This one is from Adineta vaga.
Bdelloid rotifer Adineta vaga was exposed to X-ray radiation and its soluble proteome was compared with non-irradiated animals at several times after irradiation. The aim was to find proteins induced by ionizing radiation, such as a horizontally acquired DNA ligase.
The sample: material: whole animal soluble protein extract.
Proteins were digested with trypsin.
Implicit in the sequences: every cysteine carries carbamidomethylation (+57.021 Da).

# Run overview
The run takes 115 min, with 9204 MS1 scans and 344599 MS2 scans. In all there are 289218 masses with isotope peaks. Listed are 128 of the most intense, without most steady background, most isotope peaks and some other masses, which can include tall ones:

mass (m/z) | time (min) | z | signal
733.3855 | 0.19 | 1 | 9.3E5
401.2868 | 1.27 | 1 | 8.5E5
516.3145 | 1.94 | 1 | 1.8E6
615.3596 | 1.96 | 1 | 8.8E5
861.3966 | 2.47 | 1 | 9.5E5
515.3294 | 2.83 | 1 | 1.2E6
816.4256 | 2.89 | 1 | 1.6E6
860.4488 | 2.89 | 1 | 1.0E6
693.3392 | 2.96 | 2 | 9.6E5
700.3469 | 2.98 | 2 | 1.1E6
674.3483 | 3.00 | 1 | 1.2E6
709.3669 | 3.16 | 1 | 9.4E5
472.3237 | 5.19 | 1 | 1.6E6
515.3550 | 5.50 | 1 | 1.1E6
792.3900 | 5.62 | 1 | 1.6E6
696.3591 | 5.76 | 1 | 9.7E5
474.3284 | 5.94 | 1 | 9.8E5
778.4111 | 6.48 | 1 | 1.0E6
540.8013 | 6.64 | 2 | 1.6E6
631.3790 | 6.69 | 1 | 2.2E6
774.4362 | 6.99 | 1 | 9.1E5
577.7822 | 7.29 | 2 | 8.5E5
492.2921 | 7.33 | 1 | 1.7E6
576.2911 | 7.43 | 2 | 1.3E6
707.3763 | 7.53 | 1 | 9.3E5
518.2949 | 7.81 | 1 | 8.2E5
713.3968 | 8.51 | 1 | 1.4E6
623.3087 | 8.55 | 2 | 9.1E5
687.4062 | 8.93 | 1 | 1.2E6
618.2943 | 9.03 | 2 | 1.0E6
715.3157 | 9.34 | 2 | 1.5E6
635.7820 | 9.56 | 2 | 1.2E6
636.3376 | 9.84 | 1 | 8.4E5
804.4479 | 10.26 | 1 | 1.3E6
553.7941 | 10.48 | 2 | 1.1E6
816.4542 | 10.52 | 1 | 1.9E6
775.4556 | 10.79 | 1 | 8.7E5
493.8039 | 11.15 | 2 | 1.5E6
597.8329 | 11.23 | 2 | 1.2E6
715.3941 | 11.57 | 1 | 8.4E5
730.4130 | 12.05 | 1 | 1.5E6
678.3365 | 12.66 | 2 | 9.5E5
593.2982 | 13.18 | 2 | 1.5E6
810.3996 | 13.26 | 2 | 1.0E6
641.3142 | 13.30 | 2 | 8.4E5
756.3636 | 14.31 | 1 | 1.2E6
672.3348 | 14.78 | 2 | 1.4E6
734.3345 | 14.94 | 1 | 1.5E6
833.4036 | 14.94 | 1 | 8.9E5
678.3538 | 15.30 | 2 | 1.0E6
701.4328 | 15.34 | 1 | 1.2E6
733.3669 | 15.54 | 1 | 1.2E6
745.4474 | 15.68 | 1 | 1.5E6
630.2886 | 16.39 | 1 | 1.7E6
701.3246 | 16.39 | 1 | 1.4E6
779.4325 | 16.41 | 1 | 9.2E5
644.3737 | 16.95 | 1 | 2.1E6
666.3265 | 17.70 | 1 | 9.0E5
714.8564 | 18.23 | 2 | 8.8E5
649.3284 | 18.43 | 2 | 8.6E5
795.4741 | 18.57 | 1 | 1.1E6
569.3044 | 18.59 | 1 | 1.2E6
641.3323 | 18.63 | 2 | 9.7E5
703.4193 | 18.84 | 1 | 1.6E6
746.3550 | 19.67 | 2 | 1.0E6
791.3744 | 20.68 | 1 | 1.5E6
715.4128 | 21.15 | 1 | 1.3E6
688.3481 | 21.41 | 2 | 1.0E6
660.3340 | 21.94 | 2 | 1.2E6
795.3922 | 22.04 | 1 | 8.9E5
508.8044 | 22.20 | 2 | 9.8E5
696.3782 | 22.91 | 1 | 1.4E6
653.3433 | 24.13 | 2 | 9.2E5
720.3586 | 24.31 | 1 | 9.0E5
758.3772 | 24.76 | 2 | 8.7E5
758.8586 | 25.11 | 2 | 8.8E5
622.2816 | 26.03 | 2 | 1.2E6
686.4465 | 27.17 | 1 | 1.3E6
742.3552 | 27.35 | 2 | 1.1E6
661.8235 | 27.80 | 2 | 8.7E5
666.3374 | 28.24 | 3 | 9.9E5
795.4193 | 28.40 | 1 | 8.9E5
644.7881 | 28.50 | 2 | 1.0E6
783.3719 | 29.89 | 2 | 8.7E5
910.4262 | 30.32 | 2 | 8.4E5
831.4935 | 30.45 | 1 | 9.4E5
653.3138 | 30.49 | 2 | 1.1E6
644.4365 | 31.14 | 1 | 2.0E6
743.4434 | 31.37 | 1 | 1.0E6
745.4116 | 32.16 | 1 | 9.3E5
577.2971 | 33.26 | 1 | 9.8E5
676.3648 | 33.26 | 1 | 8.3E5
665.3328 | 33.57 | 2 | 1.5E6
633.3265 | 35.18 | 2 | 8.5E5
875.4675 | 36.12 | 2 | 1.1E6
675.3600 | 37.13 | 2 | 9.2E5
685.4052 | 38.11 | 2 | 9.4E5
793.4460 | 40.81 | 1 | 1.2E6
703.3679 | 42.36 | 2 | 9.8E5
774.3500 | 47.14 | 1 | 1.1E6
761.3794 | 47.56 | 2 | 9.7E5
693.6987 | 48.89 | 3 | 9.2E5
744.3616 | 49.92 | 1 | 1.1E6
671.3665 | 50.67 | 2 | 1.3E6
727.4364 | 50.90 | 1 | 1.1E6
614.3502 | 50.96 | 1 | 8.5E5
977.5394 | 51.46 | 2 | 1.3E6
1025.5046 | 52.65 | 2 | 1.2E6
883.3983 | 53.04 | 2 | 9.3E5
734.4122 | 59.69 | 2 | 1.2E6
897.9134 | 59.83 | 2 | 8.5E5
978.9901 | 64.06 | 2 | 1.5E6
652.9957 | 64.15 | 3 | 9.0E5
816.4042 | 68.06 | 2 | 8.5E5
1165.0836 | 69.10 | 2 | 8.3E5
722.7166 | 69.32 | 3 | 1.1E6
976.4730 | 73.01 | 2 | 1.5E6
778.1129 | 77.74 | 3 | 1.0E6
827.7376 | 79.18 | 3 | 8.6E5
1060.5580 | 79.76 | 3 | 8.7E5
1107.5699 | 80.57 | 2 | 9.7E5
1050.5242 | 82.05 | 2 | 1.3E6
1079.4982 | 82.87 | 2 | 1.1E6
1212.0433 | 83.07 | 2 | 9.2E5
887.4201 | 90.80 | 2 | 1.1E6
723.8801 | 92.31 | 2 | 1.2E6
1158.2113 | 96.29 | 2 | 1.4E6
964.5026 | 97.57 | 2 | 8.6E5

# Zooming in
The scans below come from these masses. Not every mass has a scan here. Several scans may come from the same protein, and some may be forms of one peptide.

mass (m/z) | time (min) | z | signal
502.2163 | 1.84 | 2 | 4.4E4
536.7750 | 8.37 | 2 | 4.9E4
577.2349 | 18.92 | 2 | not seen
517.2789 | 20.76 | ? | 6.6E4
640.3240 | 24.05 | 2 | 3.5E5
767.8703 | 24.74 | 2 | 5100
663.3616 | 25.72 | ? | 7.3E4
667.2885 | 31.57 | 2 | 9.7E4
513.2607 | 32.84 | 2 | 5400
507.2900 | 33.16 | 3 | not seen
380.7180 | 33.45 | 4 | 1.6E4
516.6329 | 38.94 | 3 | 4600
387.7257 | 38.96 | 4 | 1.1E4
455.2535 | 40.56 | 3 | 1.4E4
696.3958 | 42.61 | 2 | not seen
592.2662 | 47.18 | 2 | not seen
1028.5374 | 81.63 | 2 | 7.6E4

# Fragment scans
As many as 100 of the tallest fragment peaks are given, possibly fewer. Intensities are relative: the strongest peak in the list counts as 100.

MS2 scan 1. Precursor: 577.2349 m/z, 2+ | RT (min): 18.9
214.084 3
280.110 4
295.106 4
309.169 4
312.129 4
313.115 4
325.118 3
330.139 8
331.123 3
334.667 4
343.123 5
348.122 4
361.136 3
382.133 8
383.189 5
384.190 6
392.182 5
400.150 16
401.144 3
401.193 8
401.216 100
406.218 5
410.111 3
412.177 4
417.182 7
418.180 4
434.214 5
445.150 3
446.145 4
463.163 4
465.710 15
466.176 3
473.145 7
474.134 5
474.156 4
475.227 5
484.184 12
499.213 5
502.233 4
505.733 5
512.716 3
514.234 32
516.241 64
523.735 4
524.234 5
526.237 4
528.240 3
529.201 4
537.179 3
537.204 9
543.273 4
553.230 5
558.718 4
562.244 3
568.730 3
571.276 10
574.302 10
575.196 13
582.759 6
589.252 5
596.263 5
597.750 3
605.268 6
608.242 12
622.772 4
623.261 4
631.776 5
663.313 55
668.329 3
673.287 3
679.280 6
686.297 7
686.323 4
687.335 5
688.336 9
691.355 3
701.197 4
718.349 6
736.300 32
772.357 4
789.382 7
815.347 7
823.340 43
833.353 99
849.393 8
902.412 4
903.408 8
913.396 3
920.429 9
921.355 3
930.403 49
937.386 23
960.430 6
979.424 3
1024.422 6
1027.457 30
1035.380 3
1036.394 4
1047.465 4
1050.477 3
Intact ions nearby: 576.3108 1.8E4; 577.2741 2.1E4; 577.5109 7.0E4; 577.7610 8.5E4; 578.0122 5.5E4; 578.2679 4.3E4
Annotation:
* 313.115 = b(3)-H2O
* 331.123 = b(3)
* 384.190 = y(3)-NH3
* 401.216 = y(3)
* 412.177 = y(6) 2+
* 473.145 = b(4)-H2O
* 474.134 = b(4)-NH3
* 499.213 = y(4)-NH3
* 512.716 = y(8) 2+
* 516.241 = y(4)
* 537.179 = NCFD internal
* 568.730 = prec-NH3 2+
* 663.313 = y(5)
* 823.340 = y(6)
* 937.386 = y(7)
* 1024.422 = y(8)
Putative peptide: ESNCFDPER (99%)
From: a variant or close relative of Clathrin heavy chain (IZO911_LOCUS37828, A0A818KBX3, Adineta steineri)
Likely interfering peptide: SGSQMTNKPNYAPPPGAAHHDE, 4+, precursor 577.26. Ions: y(3) 400.150, y(4) 537.204, y(5) 608.242, y(6) 679.280, y(7) 736.300, y(8) 833.353, y(10) 1027.457

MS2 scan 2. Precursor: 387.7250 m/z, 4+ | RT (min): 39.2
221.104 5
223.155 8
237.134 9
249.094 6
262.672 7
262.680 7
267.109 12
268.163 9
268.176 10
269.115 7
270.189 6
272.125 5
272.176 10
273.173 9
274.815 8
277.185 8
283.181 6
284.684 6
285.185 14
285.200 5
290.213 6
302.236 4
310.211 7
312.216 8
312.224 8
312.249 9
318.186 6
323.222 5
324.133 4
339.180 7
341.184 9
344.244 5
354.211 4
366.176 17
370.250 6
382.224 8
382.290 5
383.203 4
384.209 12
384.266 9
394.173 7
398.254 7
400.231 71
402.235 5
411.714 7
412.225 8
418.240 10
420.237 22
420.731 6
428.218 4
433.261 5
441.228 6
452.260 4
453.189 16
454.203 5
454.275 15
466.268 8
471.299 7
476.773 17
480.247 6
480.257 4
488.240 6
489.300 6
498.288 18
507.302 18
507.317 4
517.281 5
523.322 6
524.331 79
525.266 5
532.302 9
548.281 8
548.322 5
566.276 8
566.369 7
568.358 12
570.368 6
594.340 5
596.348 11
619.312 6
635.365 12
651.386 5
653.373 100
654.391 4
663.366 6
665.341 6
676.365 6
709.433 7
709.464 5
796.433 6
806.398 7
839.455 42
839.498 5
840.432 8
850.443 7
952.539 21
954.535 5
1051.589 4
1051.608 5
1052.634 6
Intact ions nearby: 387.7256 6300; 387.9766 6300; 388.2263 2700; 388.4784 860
Annotation:
* 237.134 = HV internal
* 262.672 = y(4) 2+
* 267.109 = EH internal
* 268.176 = b(2)-NH3
* 285.200 = b(2)
* 310.211 = PVL internal
* 318.186 = y(7) 3+
* 341.184 = KDP internal
* 366.176 = EHV internal
* 370.250 = y(3)-NH3
* 382.224 = b(3)-H2O
* 383.203 = b(3)-NH3
* 400.231 = b(3)
* 411.714 = y(6)-NH3 2+
* 420.237 = y(6) 2+
* 453.189 = WEH internal
* 476.773 = y(7) 2+
* 480.257 = b(4)-NH3
* 507.302 = y(4)-NH3
* 524.331 = y(4)
* 566.276 = LWEH internal
* 568.358 = a(5)
* 596.348 = b(5)
* 635.365 = y(5)-H2O
* 653.373 = y(5)
* 709.433 = b(6)
* 839.455 = y(6)
* 952.539 = y(7)
* 1051.608 = y(8)
Putative peptide: RKDPVLWEHVLR (99%)
From: a variant or close relative of Clathrin heavy chain (IZO911_LOCUS37828, A0A818KBX3, Adineta steineri)

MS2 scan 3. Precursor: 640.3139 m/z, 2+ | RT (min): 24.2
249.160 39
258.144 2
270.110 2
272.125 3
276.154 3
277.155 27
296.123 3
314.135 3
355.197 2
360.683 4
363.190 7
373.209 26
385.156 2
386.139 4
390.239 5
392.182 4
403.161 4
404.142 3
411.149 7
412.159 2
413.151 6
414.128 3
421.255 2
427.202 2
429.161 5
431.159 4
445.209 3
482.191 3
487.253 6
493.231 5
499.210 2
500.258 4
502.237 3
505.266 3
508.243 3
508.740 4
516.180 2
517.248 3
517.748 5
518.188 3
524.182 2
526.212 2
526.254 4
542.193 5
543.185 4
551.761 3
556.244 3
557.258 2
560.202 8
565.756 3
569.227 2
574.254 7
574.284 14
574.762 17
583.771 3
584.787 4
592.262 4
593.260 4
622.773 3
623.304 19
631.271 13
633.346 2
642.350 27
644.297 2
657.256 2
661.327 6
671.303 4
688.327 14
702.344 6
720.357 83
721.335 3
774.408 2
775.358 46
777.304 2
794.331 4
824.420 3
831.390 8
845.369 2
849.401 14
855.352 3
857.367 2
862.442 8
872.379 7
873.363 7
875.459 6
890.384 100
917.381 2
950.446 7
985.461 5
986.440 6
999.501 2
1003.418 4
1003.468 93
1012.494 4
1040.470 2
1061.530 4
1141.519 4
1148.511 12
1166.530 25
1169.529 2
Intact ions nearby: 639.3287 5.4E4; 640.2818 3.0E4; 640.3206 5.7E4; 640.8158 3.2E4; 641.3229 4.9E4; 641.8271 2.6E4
Annotation:
* 249.160 = a(2)
* 258.144 = y(2)-H2O
* 276.154 = y(2)
* 277.155 = b(2)
* 355.197 = y(3)-H2O
* 373.209 = y(3)
* 390.239 = b(3)
* 392.182 = YID internal
* 404.142 = DSNS internal
* 487.253 = y(4)
* 493.231 = y(9)-H2O 2+
* 502.237 = y(9) 2+
* 505.266 = b(4)
* 557.258 = y(5)-NH3
* 574.284 = y(5)
* 574.762 = y(10)-H2O 2+
* 583.771 = y(10) 2+
* 671.303 = y(6)-NH3
* 688.327 = y(6)
* 775.358 = y(7)
* 872.379 = y(8)-H2O
* 873.363 = y(8)-NH3
* 890.384 = y(8)
* 985.461 = y(9)-H2O
* 1003.468 = y(9)
* 1166.530 = y(10)
Putative peptide: IYIDSNSNPEK (99%)
From: a variant or close relative of Clathrin heavy chain (IZO911_LOCUS37828, A0A818KBX3, Adineta steineri)

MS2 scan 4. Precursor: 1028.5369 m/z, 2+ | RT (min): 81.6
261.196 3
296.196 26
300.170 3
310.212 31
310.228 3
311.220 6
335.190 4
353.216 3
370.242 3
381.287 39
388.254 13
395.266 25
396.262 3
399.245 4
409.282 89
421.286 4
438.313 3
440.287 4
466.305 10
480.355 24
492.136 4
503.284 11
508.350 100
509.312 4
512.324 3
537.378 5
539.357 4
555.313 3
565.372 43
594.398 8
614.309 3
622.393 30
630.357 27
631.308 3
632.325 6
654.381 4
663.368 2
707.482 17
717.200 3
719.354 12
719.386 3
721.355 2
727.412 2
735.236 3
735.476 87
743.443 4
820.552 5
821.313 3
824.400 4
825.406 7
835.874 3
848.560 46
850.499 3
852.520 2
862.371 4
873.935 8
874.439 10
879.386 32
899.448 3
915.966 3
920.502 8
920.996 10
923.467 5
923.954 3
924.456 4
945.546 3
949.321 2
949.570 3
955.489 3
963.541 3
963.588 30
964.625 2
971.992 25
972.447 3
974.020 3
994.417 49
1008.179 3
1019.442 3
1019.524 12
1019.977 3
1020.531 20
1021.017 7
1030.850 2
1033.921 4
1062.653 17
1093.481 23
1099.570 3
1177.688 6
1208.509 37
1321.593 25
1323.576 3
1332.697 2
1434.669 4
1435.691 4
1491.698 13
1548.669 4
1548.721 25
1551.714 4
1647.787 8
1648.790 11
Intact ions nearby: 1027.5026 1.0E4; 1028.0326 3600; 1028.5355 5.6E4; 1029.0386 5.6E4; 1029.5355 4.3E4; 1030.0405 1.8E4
Annotation:
* 296.196 = PVV internal
* 310.212 = b(3)
* 370.242 = y(3)-H2O
* 381.287 = a(4)
* 388.254 = y(3)
* 395.266 = PVVV internal
* 409.282 = b(4)
* 480.355 = a(5)
* 492.136 = DCSE internal
* 503.284 = y(4)
* 508.350 = b(5)
* 509.312 = PVVVGG internal
* 537.378 = a(6)
* 565.372 = b(6)
* 594.398 = a(7)
* 614.309 = y(5)-H2O
* 622.393 = b(7)
* 632.325 = y(5)
* 707.482 = a(8)
* 719.354 = y(6)
* 735.476 = b(8)
* 824.400 = y(15) 2+
* 848.560 = b(9)
* 873.935 = y(16) 2+
* 874.439 = y(16) 2+ isotope
* 879.386 = y(7)
* 923.467 = y(17) 2+
* 963.588 = b(10)
* 971.992 = y(18) 2+
* 994.417 = y(8)
* 1019.524 = prec-H2O 2+
* 1062.653 = b(11)
* 1093.481 = y(9)
* 1177.688 = b(12)
* 1208.509 = y(10)
* 1321.593 = y(11)
* 1434.669 = y(12)
* 1491.698 = y(13)
* 1548.721 = y(14)
* 1647.787 = y(15)
* 1648.790 = y(15) isotope
Putative peptide: LPVVVGGLLDVDCSEDQIK (99%)
From: a variant or close relative of Clathrin heavy chain (IZO911_LOCUS37828, A0A818KBX3, Adineta steineri)

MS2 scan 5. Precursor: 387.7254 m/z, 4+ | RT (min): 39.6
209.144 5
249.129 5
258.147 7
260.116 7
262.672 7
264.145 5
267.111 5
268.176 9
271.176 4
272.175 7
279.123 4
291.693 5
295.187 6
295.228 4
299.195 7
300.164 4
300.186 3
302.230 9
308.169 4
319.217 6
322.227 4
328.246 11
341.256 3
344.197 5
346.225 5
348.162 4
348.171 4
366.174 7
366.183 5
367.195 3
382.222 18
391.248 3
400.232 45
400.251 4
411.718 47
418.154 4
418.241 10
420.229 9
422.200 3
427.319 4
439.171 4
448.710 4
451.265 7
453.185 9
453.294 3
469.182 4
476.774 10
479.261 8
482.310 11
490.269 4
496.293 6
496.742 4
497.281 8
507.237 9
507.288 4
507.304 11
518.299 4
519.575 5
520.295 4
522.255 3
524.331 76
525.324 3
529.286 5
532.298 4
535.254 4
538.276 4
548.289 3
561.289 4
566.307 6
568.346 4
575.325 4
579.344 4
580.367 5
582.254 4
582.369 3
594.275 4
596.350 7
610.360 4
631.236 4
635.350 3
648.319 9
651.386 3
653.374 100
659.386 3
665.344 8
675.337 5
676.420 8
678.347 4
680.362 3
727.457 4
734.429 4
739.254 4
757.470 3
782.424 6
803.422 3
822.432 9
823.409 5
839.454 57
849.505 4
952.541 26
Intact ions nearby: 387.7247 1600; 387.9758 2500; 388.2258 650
The same precursor as scan 2 and at about the same time. The peaks in common include scan 2's b(5), y(4), y(4) 2+, y(5), y(6), y(6) 2+, y(7) and y(7) 2+.
Annotation:
* 262.672 = y(4) 2+
* 267.111 = EH internal
* 268.176 = b(2)-NH3
* 271.176 = y(2)-NH3
* 382.222 = b(3)-H2O
* 400.232 = b(3)
* 411.718 = y(6)-NH3 2+
* 420.229 = y(6) 2+
* 476.774 = y(7) 2+
* 479.261 = EHVL internal
* 496.293 = PVLW internal
* 497.281 = b(4)
* 507.304 = y(4)-NH3
* 524.331 = y(4)
* 596.350 = b(5)
* 653.374 = y(5)
* 822.432 = y(6)-NH3
* 839.454 = y(6)
* 952.541 = y(7)
Putative peptide: RKDPVLWEHVLR (99%)
From: a variant or close relative of Clathrin heavy chain (IZO911_LOCUS37828, A0A818KBX3, Adineta steineri)

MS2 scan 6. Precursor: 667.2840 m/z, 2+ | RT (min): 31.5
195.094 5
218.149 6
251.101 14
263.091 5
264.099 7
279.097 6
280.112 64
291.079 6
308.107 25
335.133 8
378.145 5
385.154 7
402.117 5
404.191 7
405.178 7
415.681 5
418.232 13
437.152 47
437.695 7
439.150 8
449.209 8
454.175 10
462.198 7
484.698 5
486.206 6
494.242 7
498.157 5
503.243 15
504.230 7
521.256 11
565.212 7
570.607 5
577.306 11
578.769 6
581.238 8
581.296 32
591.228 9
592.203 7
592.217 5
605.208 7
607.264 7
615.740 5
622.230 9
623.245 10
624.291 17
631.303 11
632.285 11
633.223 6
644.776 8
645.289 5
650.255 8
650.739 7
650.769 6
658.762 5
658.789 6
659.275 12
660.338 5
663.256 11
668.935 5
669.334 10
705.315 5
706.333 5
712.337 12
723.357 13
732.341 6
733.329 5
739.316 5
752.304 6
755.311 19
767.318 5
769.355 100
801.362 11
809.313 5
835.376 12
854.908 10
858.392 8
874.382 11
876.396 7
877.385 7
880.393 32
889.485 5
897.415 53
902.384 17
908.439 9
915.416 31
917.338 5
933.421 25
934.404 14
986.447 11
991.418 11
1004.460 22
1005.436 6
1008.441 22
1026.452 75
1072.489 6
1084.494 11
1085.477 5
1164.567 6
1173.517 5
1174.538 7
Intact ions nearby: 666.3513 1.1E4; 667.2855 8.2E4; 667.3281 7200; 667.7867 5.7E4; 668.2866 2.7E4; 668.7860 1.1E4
Annotation:
* 218.149 = y(2)
* 280.112 = a(2)
* 308.107 = b(2)
* 405.178 = FEQ internal
* 418.232 = y(4)
* 437.152 = b(3)
* 449.209 = y(8) 2+
* 462.198 = FEQG internal
* 565.212 = b(4)
* 581.296 = y(5)
* 605.208 = b(5)-NH3
* 622.230 = b(5)
* 658.762 = prec-NH3 2+
* 712.337 = y(6)
* 769.355 = y(7)
* 880.393 = y(8)-NH3
* 897.415 = y(8)
* 1008.441 = y(9)-H2O
* 1026.452 = y(9)
* 1173.517 = y(10)
Putative peptide: CFEQGMYEAAK (99%)
From: a variant or close relative of Clathrin heavy chain (IZO911_LOCUS37828, A0A818KBX3, Adineta steineri)

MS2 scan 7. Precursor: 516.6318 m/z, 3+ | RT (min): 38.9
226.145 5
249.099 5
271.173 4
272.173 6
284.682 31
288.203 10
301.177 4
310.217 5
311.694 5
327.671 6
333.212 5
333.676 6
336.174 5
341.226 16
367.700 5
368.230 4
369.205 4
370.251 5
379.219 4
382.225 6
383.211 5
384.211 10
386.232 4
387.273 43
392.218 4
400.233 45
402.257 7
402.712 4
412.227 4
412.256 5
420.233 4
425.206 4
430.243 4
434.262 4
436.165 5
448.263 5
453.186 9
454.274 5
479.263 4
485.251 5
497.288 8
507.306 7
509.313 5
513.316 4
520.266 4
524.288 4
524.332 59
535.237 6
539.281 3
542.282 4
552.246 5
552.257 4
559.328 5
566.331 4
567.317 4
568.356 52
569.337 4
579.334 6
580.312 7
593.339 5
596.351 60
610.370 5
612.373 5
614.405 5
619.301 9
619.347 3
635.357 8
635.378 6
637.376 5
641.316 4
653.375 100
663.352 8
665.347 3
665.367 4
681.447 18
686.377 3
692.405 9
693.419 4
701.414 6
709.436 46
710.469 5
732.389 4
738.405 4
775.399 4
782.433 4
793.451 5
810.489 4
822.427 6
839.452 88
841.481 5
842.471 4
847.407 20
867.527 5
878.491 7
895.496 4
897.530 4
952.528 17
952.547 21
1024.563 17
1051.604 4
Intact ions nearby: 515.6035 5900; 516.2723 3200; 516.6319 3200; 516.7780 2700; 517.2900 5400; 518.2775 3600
Same neutral mass as scan 5, in a different charge state. The peaks in common include that scan's b(3), b(4), b(5), y(4), y(5), y(6), y(6) 2+ and y(7).
Annotation:
* 271.173 = y(2)-NH3
* 288.203 = y(2)
* 370.251 = y(3)-NH3
* 382.225 = b(3)-H2O
* 383.211 = b(3)-NH3
* 387.273 = y(3)
* 400.233 = b(3)
* 420.233 = y(6) 2+
* 448.263 = b(7) 2+
* 453.186 = WEH internal
* 479.263 = b(4)-H2O
* 497.288 = b(4)
* 507.306 = y(4)-NH3
* 524.332 = y(4)
* 552.257 = WEHV internal
* 568.356 = a(5)
* 579.334 = b(5)-NH3
* 596.351 = b(5)
* 635.357 = y(5)-H2O
* 653.375 = y(5)
* 681.447 = a(6)
* 692.405 = b(6)-NH3
* 709.436 = b(6)
* 822.427 = y(6)-NH3
* 839.452 = y(6)
* 878.491 = b(7)-NH3
* 952.528 = y(7)
* 1024.563 = b(8)
* 1051.604 = y(8)
Putative peptide: RKDPVLWEHVLR (99%)
From: a variant or close relative of Clathrin heavy chain (IZO911_LOCUS37828, A0A818KBX3, Adineta steineri)

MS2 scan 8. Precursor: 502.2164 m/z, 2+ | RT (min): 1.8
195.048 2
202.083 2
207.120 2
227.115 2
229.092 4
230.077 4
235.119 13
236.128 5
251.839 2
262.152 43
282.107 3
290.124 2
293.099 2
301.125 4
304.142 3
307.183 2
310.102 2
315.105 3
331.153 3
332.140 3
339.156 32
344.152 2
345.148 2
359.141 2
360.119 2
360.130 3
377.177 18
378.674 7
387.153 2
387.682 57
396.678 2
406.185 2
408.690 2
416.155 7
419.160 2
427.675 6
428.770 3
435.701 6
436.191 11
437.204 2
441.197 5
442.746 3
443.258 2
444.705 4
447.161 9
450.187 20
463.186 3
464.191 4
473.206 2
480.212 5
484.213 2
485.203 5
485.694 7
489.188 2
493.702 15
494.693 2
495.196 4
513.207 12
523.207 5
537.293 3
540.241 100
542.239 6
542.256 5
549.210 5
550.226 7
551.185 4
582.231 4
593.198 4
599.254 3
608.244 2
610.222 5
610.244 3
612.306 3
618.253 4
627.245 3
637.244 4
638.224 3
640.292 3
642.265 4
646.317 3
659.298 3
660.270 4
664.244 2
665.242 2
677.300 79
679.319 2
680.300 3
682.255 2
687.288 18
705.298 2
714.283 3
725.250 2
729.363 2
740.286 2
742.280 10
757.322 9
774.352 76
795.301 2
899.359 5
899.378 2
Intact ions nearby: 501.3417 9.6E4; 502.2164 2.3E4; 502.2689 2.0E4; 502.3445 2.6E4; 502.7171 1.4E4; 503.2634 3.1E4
Annotation:
* 202.083 = a(2)
* 230.077 = b(2)
* 235.119 = PH internal
* 262.152 = y(2)
* 310.102 = b(3)-NH3
* 339.156 = y(5) 2+
* 377.177 = y(3)
* 378.674 = y(6)-H2O 2+
* 387.682 = y(6) 2+
* 416.155 = HYD internal
* 435.701 = y(7)-H2O 2+
* 436.191 = y(7)-NH3 2+
* 444.705 = y(7) 2+
* 447.161 = b(4)-NH3
* 464.191 = b(4)
* 493.702 = prec-NH3 2+
* 513.207 = PHYD internal
* 523.207 = y(4)-NH3
* 540.241 = y(4)
* 599.254 = a(5)
* 610.222 = b(5)-NH3
* 627.245 = b(5)
* 659.298 = y(5)-H2O
* 660.270 = y(5)-NH3
* 677.300 = y(5)
* 714.283 = a(6)
* 725.250 = b(6)-NH3
* 742.280 = b(6)
* 757.322 = y(6)-NH3
* 774.352 = y(6)
Putative peptide: DNPHYDSR (99%)
From: a variant or close relative of Clathrin heavy chain (IZO911_LOCUS37828, A0A818KBX3, Adineta steineri)

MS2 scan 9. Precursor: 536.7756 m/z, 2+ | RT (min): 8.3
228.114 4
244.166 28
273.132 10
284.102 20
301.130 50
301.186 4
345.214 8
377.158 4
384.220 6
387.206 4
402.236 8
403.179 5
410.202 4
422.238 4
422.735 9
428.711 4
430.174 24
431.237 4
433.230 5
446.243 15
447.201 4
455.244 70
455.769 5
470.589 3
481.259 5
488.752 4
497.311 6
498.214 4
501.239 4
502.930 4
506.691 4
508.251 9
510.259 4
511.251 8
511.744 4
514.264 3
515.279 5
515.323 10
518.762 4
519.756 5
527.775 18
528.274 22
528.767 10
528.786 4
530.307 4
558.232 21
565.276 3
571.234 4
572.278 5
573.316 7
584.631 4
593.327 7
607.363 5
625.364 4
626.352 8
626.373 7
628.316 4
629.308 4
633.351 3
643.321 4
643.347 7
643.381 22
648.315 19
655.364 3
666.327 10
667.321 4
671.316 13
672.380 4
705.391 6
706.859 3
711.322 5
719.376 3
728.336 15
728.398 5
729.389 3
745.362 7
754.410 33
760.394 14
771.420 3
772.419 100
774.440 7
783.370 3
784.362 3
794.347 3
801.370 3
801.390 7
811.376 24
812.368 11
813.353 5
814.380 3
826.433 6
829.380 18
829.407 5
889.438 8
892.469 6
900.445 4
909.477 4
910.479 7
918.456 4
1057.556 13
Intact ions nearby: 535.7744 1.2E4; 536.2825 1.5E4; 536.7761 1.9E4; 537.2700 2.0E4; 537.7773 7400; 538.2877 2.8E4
Annotation:
* 244.166 = y(2)
* 273.132 = a(2)
* 301.130 = b(2)
* 345.214 = y(3)
* 384.220 = y(4)-H2O
* 402.236 = y(4)
* 430.174 = b(3)
* 446.243 = y(8)-H2O 2+
* 455.244 = y(8) 2+
* 497.311 = y(5)-H2O
* 508.251 = HEQL internal
* 515.323 = y(5)
* 527.775 = prec-H2O 2+
* 528.274 = prec-H2O 2+ isotope
* 558.232 = b(4)
* 625.364 = y(6)-H2O
* 626.352 = y(6)-NH3
* 643.321 = a(5)
* 643.381 = y(6)
* 671.316 = b(5)
* 728.336 = b(6)
* 754.410 = y(7)-H2O
* 772.419 = y(7)
* 801.390 = a(7)
* 811.376 = b(7)-H2O
* 812.368 = b(7)-NH3
* 829.380 = b(7)
* 909.477 = y(8)
Putative peptide: YHEQLGTPK (99%)
From: a variant or close relative of Clathrin heavy chain (IZO911_LOCUS37828, A0A818KBX3, Adineta steineri)

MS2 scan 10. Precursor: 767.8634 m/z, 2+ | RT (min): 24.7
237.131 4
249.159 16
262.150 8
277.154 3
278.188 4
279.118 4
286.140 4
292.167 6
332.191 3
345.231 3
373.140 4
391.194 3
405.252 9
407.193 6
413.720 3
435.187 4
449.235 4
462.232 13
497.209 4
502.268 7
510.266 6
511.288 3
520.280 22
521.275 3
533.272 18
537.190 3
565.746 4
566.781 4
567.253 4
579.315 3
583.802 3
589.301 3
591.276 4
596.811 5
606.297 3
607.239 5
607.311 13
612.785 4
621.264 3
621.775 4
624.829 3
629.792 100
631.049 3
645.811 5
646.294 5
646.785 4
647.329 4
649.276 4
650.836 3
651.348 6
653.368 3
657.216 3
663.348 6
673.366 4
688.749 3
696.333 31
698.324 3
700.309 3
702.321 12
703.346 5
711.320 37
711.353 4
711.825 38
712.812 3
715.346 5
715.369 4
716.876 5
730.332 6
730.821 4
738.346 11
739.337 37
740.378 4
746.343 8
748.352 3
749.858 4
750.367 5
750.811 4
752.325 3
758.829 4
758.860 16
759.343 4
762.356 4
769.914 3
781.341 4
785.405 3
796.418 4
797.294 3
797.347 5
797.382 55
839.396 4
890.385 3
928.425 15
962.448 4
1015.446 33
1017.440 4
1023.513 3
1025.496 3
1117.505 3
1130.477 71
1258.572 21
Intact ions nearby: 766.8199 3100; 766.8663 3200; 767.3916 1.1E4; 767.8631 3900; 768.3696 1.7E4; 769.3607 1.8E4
Annotation:
* 249.159 = a(2)
* 262.150 = y(2)
* 277.154 = b(2)
* 292.167 = YK internal
* 391.194 = y(3)
* 405.252 = b(3)
* 407.193 = YKD internal
* 435.187 = YAAE internal
* 462.232 = y(4)
* 502.268 = b(4)-H2O
* 520.280 = b(4)
* 533.272 = y(5)
* 565.746 = y(10) 2+
* 579.315 = a(5)
* 589.301 = b(5)-H2O
* 607.311 = b(5)
* 629.792 = y(11) 2+
* 696.333 = y(6)
* 702.321 = y(12)-H2O 2+
* 711.320 = y(12) 2+
* 711.825 = y(12) 2+ isotope
* 738.346 = b(6)
* 758.860 = prec-H2O 2+
* 759.343 = prec-NH3 2+
* 797.382 = y(7)
* 839.396 = b(7)
* 928.425 = y(8)
* 1015.446 = y(9)
* 1130.477 = y(10)
* 1258.572 = y(11)
Putative peptide: LYKDSMTYAAESR (99%)
From: a variant or close relative of Clathrin heavy chain (IZO911_LOCUS37828, A0A818KBX3, Adineta steineri)

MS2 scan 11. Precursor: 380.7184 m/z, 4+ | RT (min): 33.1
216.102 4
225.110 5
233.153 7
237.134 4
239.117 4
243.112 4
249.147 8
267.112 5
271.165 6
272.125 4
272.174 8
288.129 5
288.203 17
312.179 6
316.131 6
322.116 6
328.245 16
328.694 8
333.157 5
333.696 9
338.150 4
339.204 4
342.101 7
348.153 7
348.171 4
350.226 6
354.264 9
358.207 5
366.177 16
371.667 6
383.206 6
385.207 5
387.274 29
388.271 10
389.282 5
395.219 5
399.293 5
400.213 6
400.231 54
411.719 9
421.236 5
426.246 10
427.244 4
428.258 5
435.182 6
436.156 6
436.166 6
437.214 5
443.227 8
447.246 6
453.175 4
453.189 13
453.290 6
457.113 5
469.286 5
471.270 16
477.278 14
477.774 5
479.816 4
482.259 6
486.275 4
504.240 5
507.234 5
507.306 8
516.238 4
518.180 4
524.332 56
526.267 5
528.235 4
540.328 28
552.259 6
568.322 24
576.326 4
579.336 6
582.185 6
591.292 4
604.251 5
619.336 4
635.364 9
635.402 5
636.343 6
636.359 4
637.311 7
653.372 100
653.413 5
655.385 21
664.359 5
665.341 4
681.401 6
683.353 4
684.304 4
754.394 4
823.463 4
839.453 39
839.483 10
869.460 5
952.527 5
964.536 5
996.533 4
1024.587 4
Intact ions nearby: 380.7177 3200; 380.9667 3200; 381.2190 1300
Annotation:
* 237.134 = HV internal
* 249.147 = b(4) 2+
* 267.112 = EH internal
* 288.203 = y(2)
* 316.131 = WE internal
* 366.177 = EHV internal
* 383.206 = b(3)-NH3
* 387.274 = y(3)
* 400.231 = b(3)
* 411.719 = y(6)-NH3 2+
* 453.189 = WEH internal
* 507.306 = y(4)-NH3
* 524.332 = y(4)
* 540.328 = a(5)
* 552.259 = WEHV internal
* 568.322 = b(5)
* 635.364 = y(5)-H2O
* 636.343 = y(5)-NH3
* 653.372 = y(5)
* 653.413 = a(6)
* 664.359 = b(11)-H2O 2+
* 681.401 = b(6)
* 839.453 = y(6)
* 952.527 = y(7)
* 996.533 = b(8)
Putative peptide: RKDPALWEHVLR (99%)
From: a variant or close relative of Clathrin heavy chain (IZO911_LOCUS37828, A0A818KBX3, Adineta steineri)

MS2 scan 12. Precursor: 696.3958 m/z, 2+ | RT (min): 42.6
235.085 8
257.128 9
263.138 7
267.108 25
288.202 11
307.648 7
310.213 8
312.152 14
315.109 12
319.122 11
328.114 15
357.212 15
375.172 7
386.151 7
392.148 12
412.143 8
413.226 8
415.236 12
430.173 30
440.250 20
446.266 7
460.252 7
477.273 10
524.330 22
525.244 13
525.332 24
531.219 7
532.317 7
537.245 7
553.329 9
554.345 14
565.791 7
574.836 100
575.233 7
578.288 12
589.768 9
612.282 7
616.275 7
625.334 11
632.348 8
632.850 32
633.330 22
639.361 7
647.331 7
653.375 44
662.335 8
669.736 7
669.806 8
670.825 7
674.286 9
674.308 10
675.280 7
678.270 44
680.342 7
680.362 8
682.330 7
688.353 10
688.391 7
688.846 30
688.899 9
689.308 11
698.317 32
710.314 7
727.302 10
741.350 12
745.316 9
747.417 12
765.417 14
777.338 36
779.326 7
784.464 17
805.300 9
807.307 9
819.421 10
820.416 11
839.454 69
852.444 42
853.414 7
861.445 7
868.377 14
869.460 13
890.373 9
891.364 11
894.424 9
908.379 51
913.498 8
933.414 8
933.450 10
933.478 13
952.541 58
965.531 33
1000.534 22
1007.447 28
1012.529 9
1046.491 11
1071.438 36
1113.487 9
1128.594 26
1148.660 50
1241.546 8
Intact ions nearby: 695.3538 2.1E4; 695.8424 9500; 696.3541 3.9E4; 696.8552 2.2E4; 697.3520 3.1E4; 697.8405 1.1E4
Compared with scan 2, the neutral mass is about 156.09 Da lighter. Recurring here: scan 2's y(4), y(5), y(6) and y(7). Moved by the same mass: scan 2's b(5) to 440.250 (b(4) here), b(6) to 553.329 (b(5) here).
Annotation:
* 288.202 = y(2)
* 310.213 = PVL internal
* 440.250 = b(4)
* 524.330 = y(4)
* 553.329 = b(5)
* 574.836 = y(9) 2+
* 625.334 = PVLWE internal
* 632.348 = y(10) 2+
* 653.375 = y(5)
* 839.454 = y(6)
* 952.541 = y(7)
* 1148.660 = y(9)
Putative peptide: KDPVLWEHVLR (99%)
From: a variant or close relative of Clathrin heavy chain (IZO911_LOCUS37828, A0A818KBX3, Adineta steineri)

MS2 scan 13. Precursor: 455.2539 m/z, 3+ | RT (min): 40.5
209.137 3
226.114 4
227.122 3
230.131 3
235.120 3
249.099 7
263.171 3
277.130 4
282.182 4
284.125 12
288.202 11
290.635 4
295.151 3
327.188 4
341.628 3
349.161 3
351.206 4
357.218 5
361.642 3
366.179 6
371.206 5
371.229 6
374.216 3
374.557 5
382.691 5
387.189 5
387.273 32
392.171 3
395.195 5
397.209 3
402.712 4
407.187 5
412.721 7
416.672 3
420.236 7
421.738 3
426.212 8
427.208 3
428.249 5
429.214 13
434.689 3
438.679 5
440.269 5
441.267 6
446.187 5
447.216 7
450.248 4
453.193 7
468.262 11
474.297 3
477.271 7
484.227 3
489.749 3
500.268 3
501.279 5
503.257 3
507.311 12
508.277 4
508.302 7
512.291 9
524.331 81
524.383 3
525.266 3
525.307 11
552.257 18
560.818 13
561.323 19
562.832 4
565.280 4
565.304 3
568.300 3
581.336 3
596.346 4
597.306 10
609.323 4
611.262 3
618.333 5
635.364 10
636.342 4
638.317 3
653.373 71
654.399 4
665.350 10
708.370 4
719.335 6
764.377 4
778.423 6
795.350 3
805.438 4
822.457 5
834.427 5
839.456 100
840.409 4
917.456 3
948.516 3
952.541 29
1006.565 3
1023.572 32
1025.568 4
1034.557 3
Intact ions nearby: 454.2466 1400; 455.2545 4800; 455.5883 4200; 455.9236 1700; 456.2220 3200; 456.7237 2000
Compared with scan 11, the neutral mass is about 156.10 Da lighter. Recurring here: that scan's y(2), y(3), y(4), y(5), y(6) and y(7). Shifted by that mass: that scan's b(6) to 525.307 (b(5) here).
Annotation:
* 282.182 = PAL internal
* 284.125 = DPA internal
* 288.202 = y(2)
* 327.188 = y(5) 2+
* 366.179 = EHV internal
* 371.206 = ALW internal
* 374.216 = y(9) 3+
* 387.273 = y(3)
* 395.195 = b(4)-NH3
* 397.209 = DPAL internal
* 420.236 = y(6) 2+
* 429.214 = LWE internal
* 453.193 = WEH internal
* 468.262 = y(7)-NH3 2+
* 507.311 = y(4)-NH3
* 508.277 = b(5)-NH3
* 512.291 = y(8) 2+
* 524.331 = y(4)
* 525.307 = b(5)
* 552.257 = WEHV internal
* 560.818 = y(9) 2+
* 597.306 = PALWE internal
* 609.323 = y(10)-H2O 2+
* 618.333 = y(10) 2+
* 635.364 = y(5)-H2O
* 636.342 = y(5)-NH3
* 653.373 = y(5)
* 839.456 = y(6)
* 952.541 = y(7)
* 1006.565 = y(8)-NH3
* 1023.572 = y(8)
Putative peptide: KDPALWEHVLR (99%)
From: a variant or close relative of Clathrin heavy chain (IZO911_LOCUS37828, A0A818KBX3, Adineta steineri)

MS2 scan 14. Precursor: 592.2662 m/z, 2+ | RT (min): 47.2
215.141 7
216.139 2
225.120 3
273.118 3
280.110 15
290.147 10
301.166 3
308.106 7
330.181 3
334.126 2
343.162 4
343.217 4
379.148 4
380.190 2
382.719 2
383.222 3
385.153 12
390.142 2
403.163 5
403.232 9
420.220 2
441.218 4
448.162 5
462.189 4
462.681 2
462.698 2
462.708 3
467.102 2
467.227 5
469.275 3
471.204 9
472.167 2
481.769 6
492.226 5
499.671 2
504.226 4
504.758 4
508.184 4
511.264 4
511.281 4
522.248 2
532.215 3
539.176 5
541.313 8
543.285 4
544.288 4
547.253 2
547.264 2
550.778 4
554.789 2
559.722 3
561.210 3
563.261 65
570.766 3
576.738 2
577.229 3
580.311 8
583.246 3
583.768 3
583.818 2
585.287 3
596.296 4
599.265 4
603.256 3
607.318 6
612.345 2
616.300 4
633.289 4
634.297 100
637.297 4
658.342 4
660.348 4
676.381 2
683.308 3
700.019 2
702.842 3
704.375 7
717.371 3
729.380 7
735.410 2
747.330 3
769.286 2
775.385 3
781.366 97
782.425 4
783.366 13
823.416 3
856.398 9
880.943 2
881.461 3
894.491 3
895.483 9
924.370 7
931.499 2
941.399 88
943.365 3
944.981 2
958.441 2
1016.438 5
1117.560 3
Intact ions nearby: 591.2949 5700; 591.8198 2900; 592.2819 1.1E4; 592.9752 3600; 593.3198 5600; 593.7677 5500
Annotation:
* 215.141 = a(2)
* 225.120 = b(2)-H2O
* 273.118 = y(2)-NH3
* 280.110 = CF-CO internal
* 290.147 = y(2)
* 308.106 = CF internal
* 385.153 = b(3)-H2O
* 403.163 = b(3)
* 403.232 = y(3)
* 471.204 = y(7) 2+
* 492.226 = ICFA internal
* 539.176 = CFAC internal
* 563.261 = y(4)
* 603.256 = b(5)-H2O
* 634.297 = y(5)
* 781.366 = y(6)
* 924.370 = y(7)-NH3
* 941.399 = y(7)
Putative peptide: EICFACIDR (99%)
From: a variant or close relative of Clathrin heavy chain (IZO911_LOCUS37828, A0A818KBX3, Adineta steineri)

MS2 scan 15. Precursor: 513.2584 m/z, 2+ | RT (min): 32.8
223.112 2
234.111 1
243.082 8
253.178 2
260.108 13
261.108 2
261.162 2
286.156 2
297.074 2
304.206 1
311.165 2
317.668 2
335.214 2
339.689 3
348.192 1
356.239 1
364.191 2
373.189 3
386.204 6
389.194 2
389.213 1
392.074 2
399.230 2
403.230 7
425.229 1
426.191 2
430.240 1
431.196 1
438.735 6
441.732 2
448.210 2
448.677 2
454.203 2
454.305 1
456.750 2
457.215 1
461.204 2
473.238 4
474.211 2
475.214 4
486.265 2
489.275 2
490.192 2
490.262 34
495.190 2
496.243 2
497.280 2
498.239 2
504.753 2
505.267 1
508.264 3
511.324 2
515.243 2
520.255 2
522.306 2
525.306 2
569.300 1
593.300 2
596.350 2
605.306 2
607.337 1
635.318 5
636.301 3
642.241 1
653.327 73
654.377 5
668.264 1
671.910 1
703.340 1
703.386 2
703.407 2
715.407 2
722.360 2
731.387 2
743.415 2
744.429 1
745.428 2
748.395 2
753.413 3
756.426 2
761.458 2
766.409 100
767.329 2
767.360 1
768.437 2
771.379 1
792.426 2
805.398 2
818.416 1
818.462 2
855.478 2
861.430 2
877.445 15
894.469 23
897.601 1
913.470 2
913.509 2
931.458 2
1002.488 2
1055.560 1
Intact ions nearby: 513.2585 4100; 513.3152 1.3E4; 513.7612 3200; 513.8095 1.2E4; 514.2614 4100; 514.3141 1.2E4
Annotation:
* 243.082 = b(2)-NH3
* 260.108 = b(2)
* 373.189 = b(3)
* 386.204 = y(3)-NH3
* 403.230 = y(3)
* 438.735 = y(7)-H2O 2+
* 473.238 = y(4)-NH3
* 490.262 = y(4)
* 635.318 = y(5)-H2O
* 636.301 = y(5)-NH3
* 653.327 = y(5)
* 722.360 = b(6)
* 748.395 = y(6)-H2O
* 766.409 = y(6)
* 877.445 = y(7)-NH3
* 894.469 = y(7)
Putative peptide: MQLYSVER (99%)
From: a variant or close relative of Clathrin heavy chain (IZO911_LOCUS37828, A0A818KBX3, Adineta steineri)

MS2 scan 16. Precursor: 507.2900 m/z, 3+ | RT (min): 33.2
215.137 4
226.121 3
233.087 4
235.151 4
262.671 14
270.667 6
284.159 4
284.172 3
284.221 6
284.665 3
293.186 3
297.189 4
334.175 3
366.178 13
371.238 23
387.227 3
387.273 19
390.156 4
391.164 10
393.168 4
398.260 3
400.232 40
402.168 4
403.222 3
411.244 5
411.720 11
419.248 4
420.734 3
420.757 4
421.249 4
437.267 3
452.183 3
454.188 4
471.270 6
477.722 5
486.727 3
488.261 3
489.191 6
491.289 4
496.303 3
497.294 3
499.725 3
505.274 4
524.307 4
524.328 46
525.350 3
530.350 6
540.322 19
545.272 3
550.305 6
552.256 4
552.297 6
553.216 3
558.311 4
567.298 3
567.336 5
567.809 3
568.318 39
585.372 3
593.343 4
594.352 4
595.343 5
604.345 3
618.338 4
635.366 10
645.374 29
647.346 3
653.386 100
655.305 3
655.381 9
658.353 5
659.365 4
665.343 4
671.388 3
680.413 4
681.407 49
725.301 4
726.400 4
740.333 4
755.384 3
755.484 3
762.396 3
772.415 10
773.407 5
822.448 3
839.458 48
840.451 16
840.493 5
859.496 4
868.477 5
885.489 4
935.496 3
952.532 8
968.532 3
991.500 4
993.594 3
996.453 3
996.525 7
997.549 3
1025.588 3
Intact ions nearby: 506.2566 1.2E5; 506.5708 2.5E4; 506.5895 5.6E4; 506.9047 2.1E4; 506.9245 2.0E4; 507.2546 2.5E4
The same neutral mass as scan 11, in a different charge state and at about the same time. Shared peaks include that scan's b(5), b(6), b(8), y(3), y(4), y(5), y(6) and y(7).
Annotation:
* 262.671 = y(4) 2+
* 284.665 = b(5) 2+
* 366.178 = EHV internal
* 387.273 = y(3)
* 400.232 = b(3)
* 411.720 = y(6)-NH3 2+
* 524.328 = y(4)
* 550.305 = b(5)-H2O
* 552.256 = WEHV internal
* 552.297 = y(9)-NH3 2+
* 567.298 = b(9) 2+
* 568.318 = b(5)
* 618.338 = y(10) 2+
* 635.366 = y(5)-H2O
* 653.386 = y(5)
* 681.407 = b(6)
* 839.458 = y(6)
* 935.496 = y(7)-NH3
* 952.532 = y(7)
* 968.532 = a(8)
* 996.525 = b(8)
Putative peptide: RKDPALWEHVLR (99%)
From: a variant or close relative of Clathrin heavy chain (IZO911_LOCUS37828, A0A818KBX3, Adineta steineri)

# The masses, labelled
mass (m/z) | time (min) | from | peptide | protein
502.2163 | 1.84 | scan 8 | DNPHYDSR | a variant or close relative of Clathrin heavy chain (A0A818KBX3)
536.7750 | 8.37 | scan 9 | YHEQLGTPK | a variant or close relative of Clathrin heavy chain (A0A818KBX3)
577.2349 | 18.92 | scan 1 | ESNCFDPER | a variant or close relative of Clathrin heavy chain (A0A818KBX3)
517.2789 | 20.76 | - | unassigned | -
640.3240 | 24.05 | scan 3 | IYIDSNSNPEK | a variant or close relative of Clathrin heavy chain (A0A818KBX3)
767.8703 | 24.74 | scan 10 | LYKDSMTYAAESR | a variant or close relative of Clathrin heavy chain (A0A818KBX3)
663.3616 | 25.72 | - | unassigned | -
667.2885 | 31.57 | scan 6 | CFEQGMYEAAK | a variant or close relative of Clathrin heavy chain (A0A818KBX3)
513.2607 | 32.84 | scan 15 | MQLYSVER | a variant or close relative of Clathrin heavy chain (A0A818KBX3)
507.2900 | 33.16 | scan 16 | RKDPALWEHVLR | a variant or close relative of Clathrin heavy chain (A0A818KBX3)
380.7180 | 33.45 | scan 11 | RKDPALWEHVLR | a variant or close relative of Clathrin heavy chain (A0A818KBX3)
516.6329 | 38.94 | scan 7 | RKDPVLWEHVLR | a variant or close relative of Clathrin heavy chain (A0A818KBX3)
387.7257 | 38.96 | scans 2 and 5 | RKDPVLWEHVLR | a variant or close relative of Clathrin heavy chain (A0A818KBX3)
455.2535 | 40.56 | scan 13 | KDPALWEHVLR | a variant or close relative of Clathrin heavy chain (A0A818KBX3)
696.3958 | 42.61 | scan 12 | KDPVLWEHVLR | a variant or close relative of Clathrin heavy chain (A0A818KBX3)
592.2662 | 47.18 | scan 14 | EICFACIDR | a variant or close relative of Clathrin heavy chain (A0A818KBX3)
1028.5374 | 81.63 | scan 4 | LPVVVGGLLDVDCSEDQIK | a variant or close relative of Clathrin heavy chain (A0A818KBX3)

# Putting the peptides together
- Scans 1, 2, 3, 4, 5, 6, 7, 8, 9, 10, 11, 12, 13, 14, 15 and 16: 13 peptides of Clathrin heavy chain (IZO911_LOCUS37828, A0A818KBX3, Adineta steineri) or of its close relatives.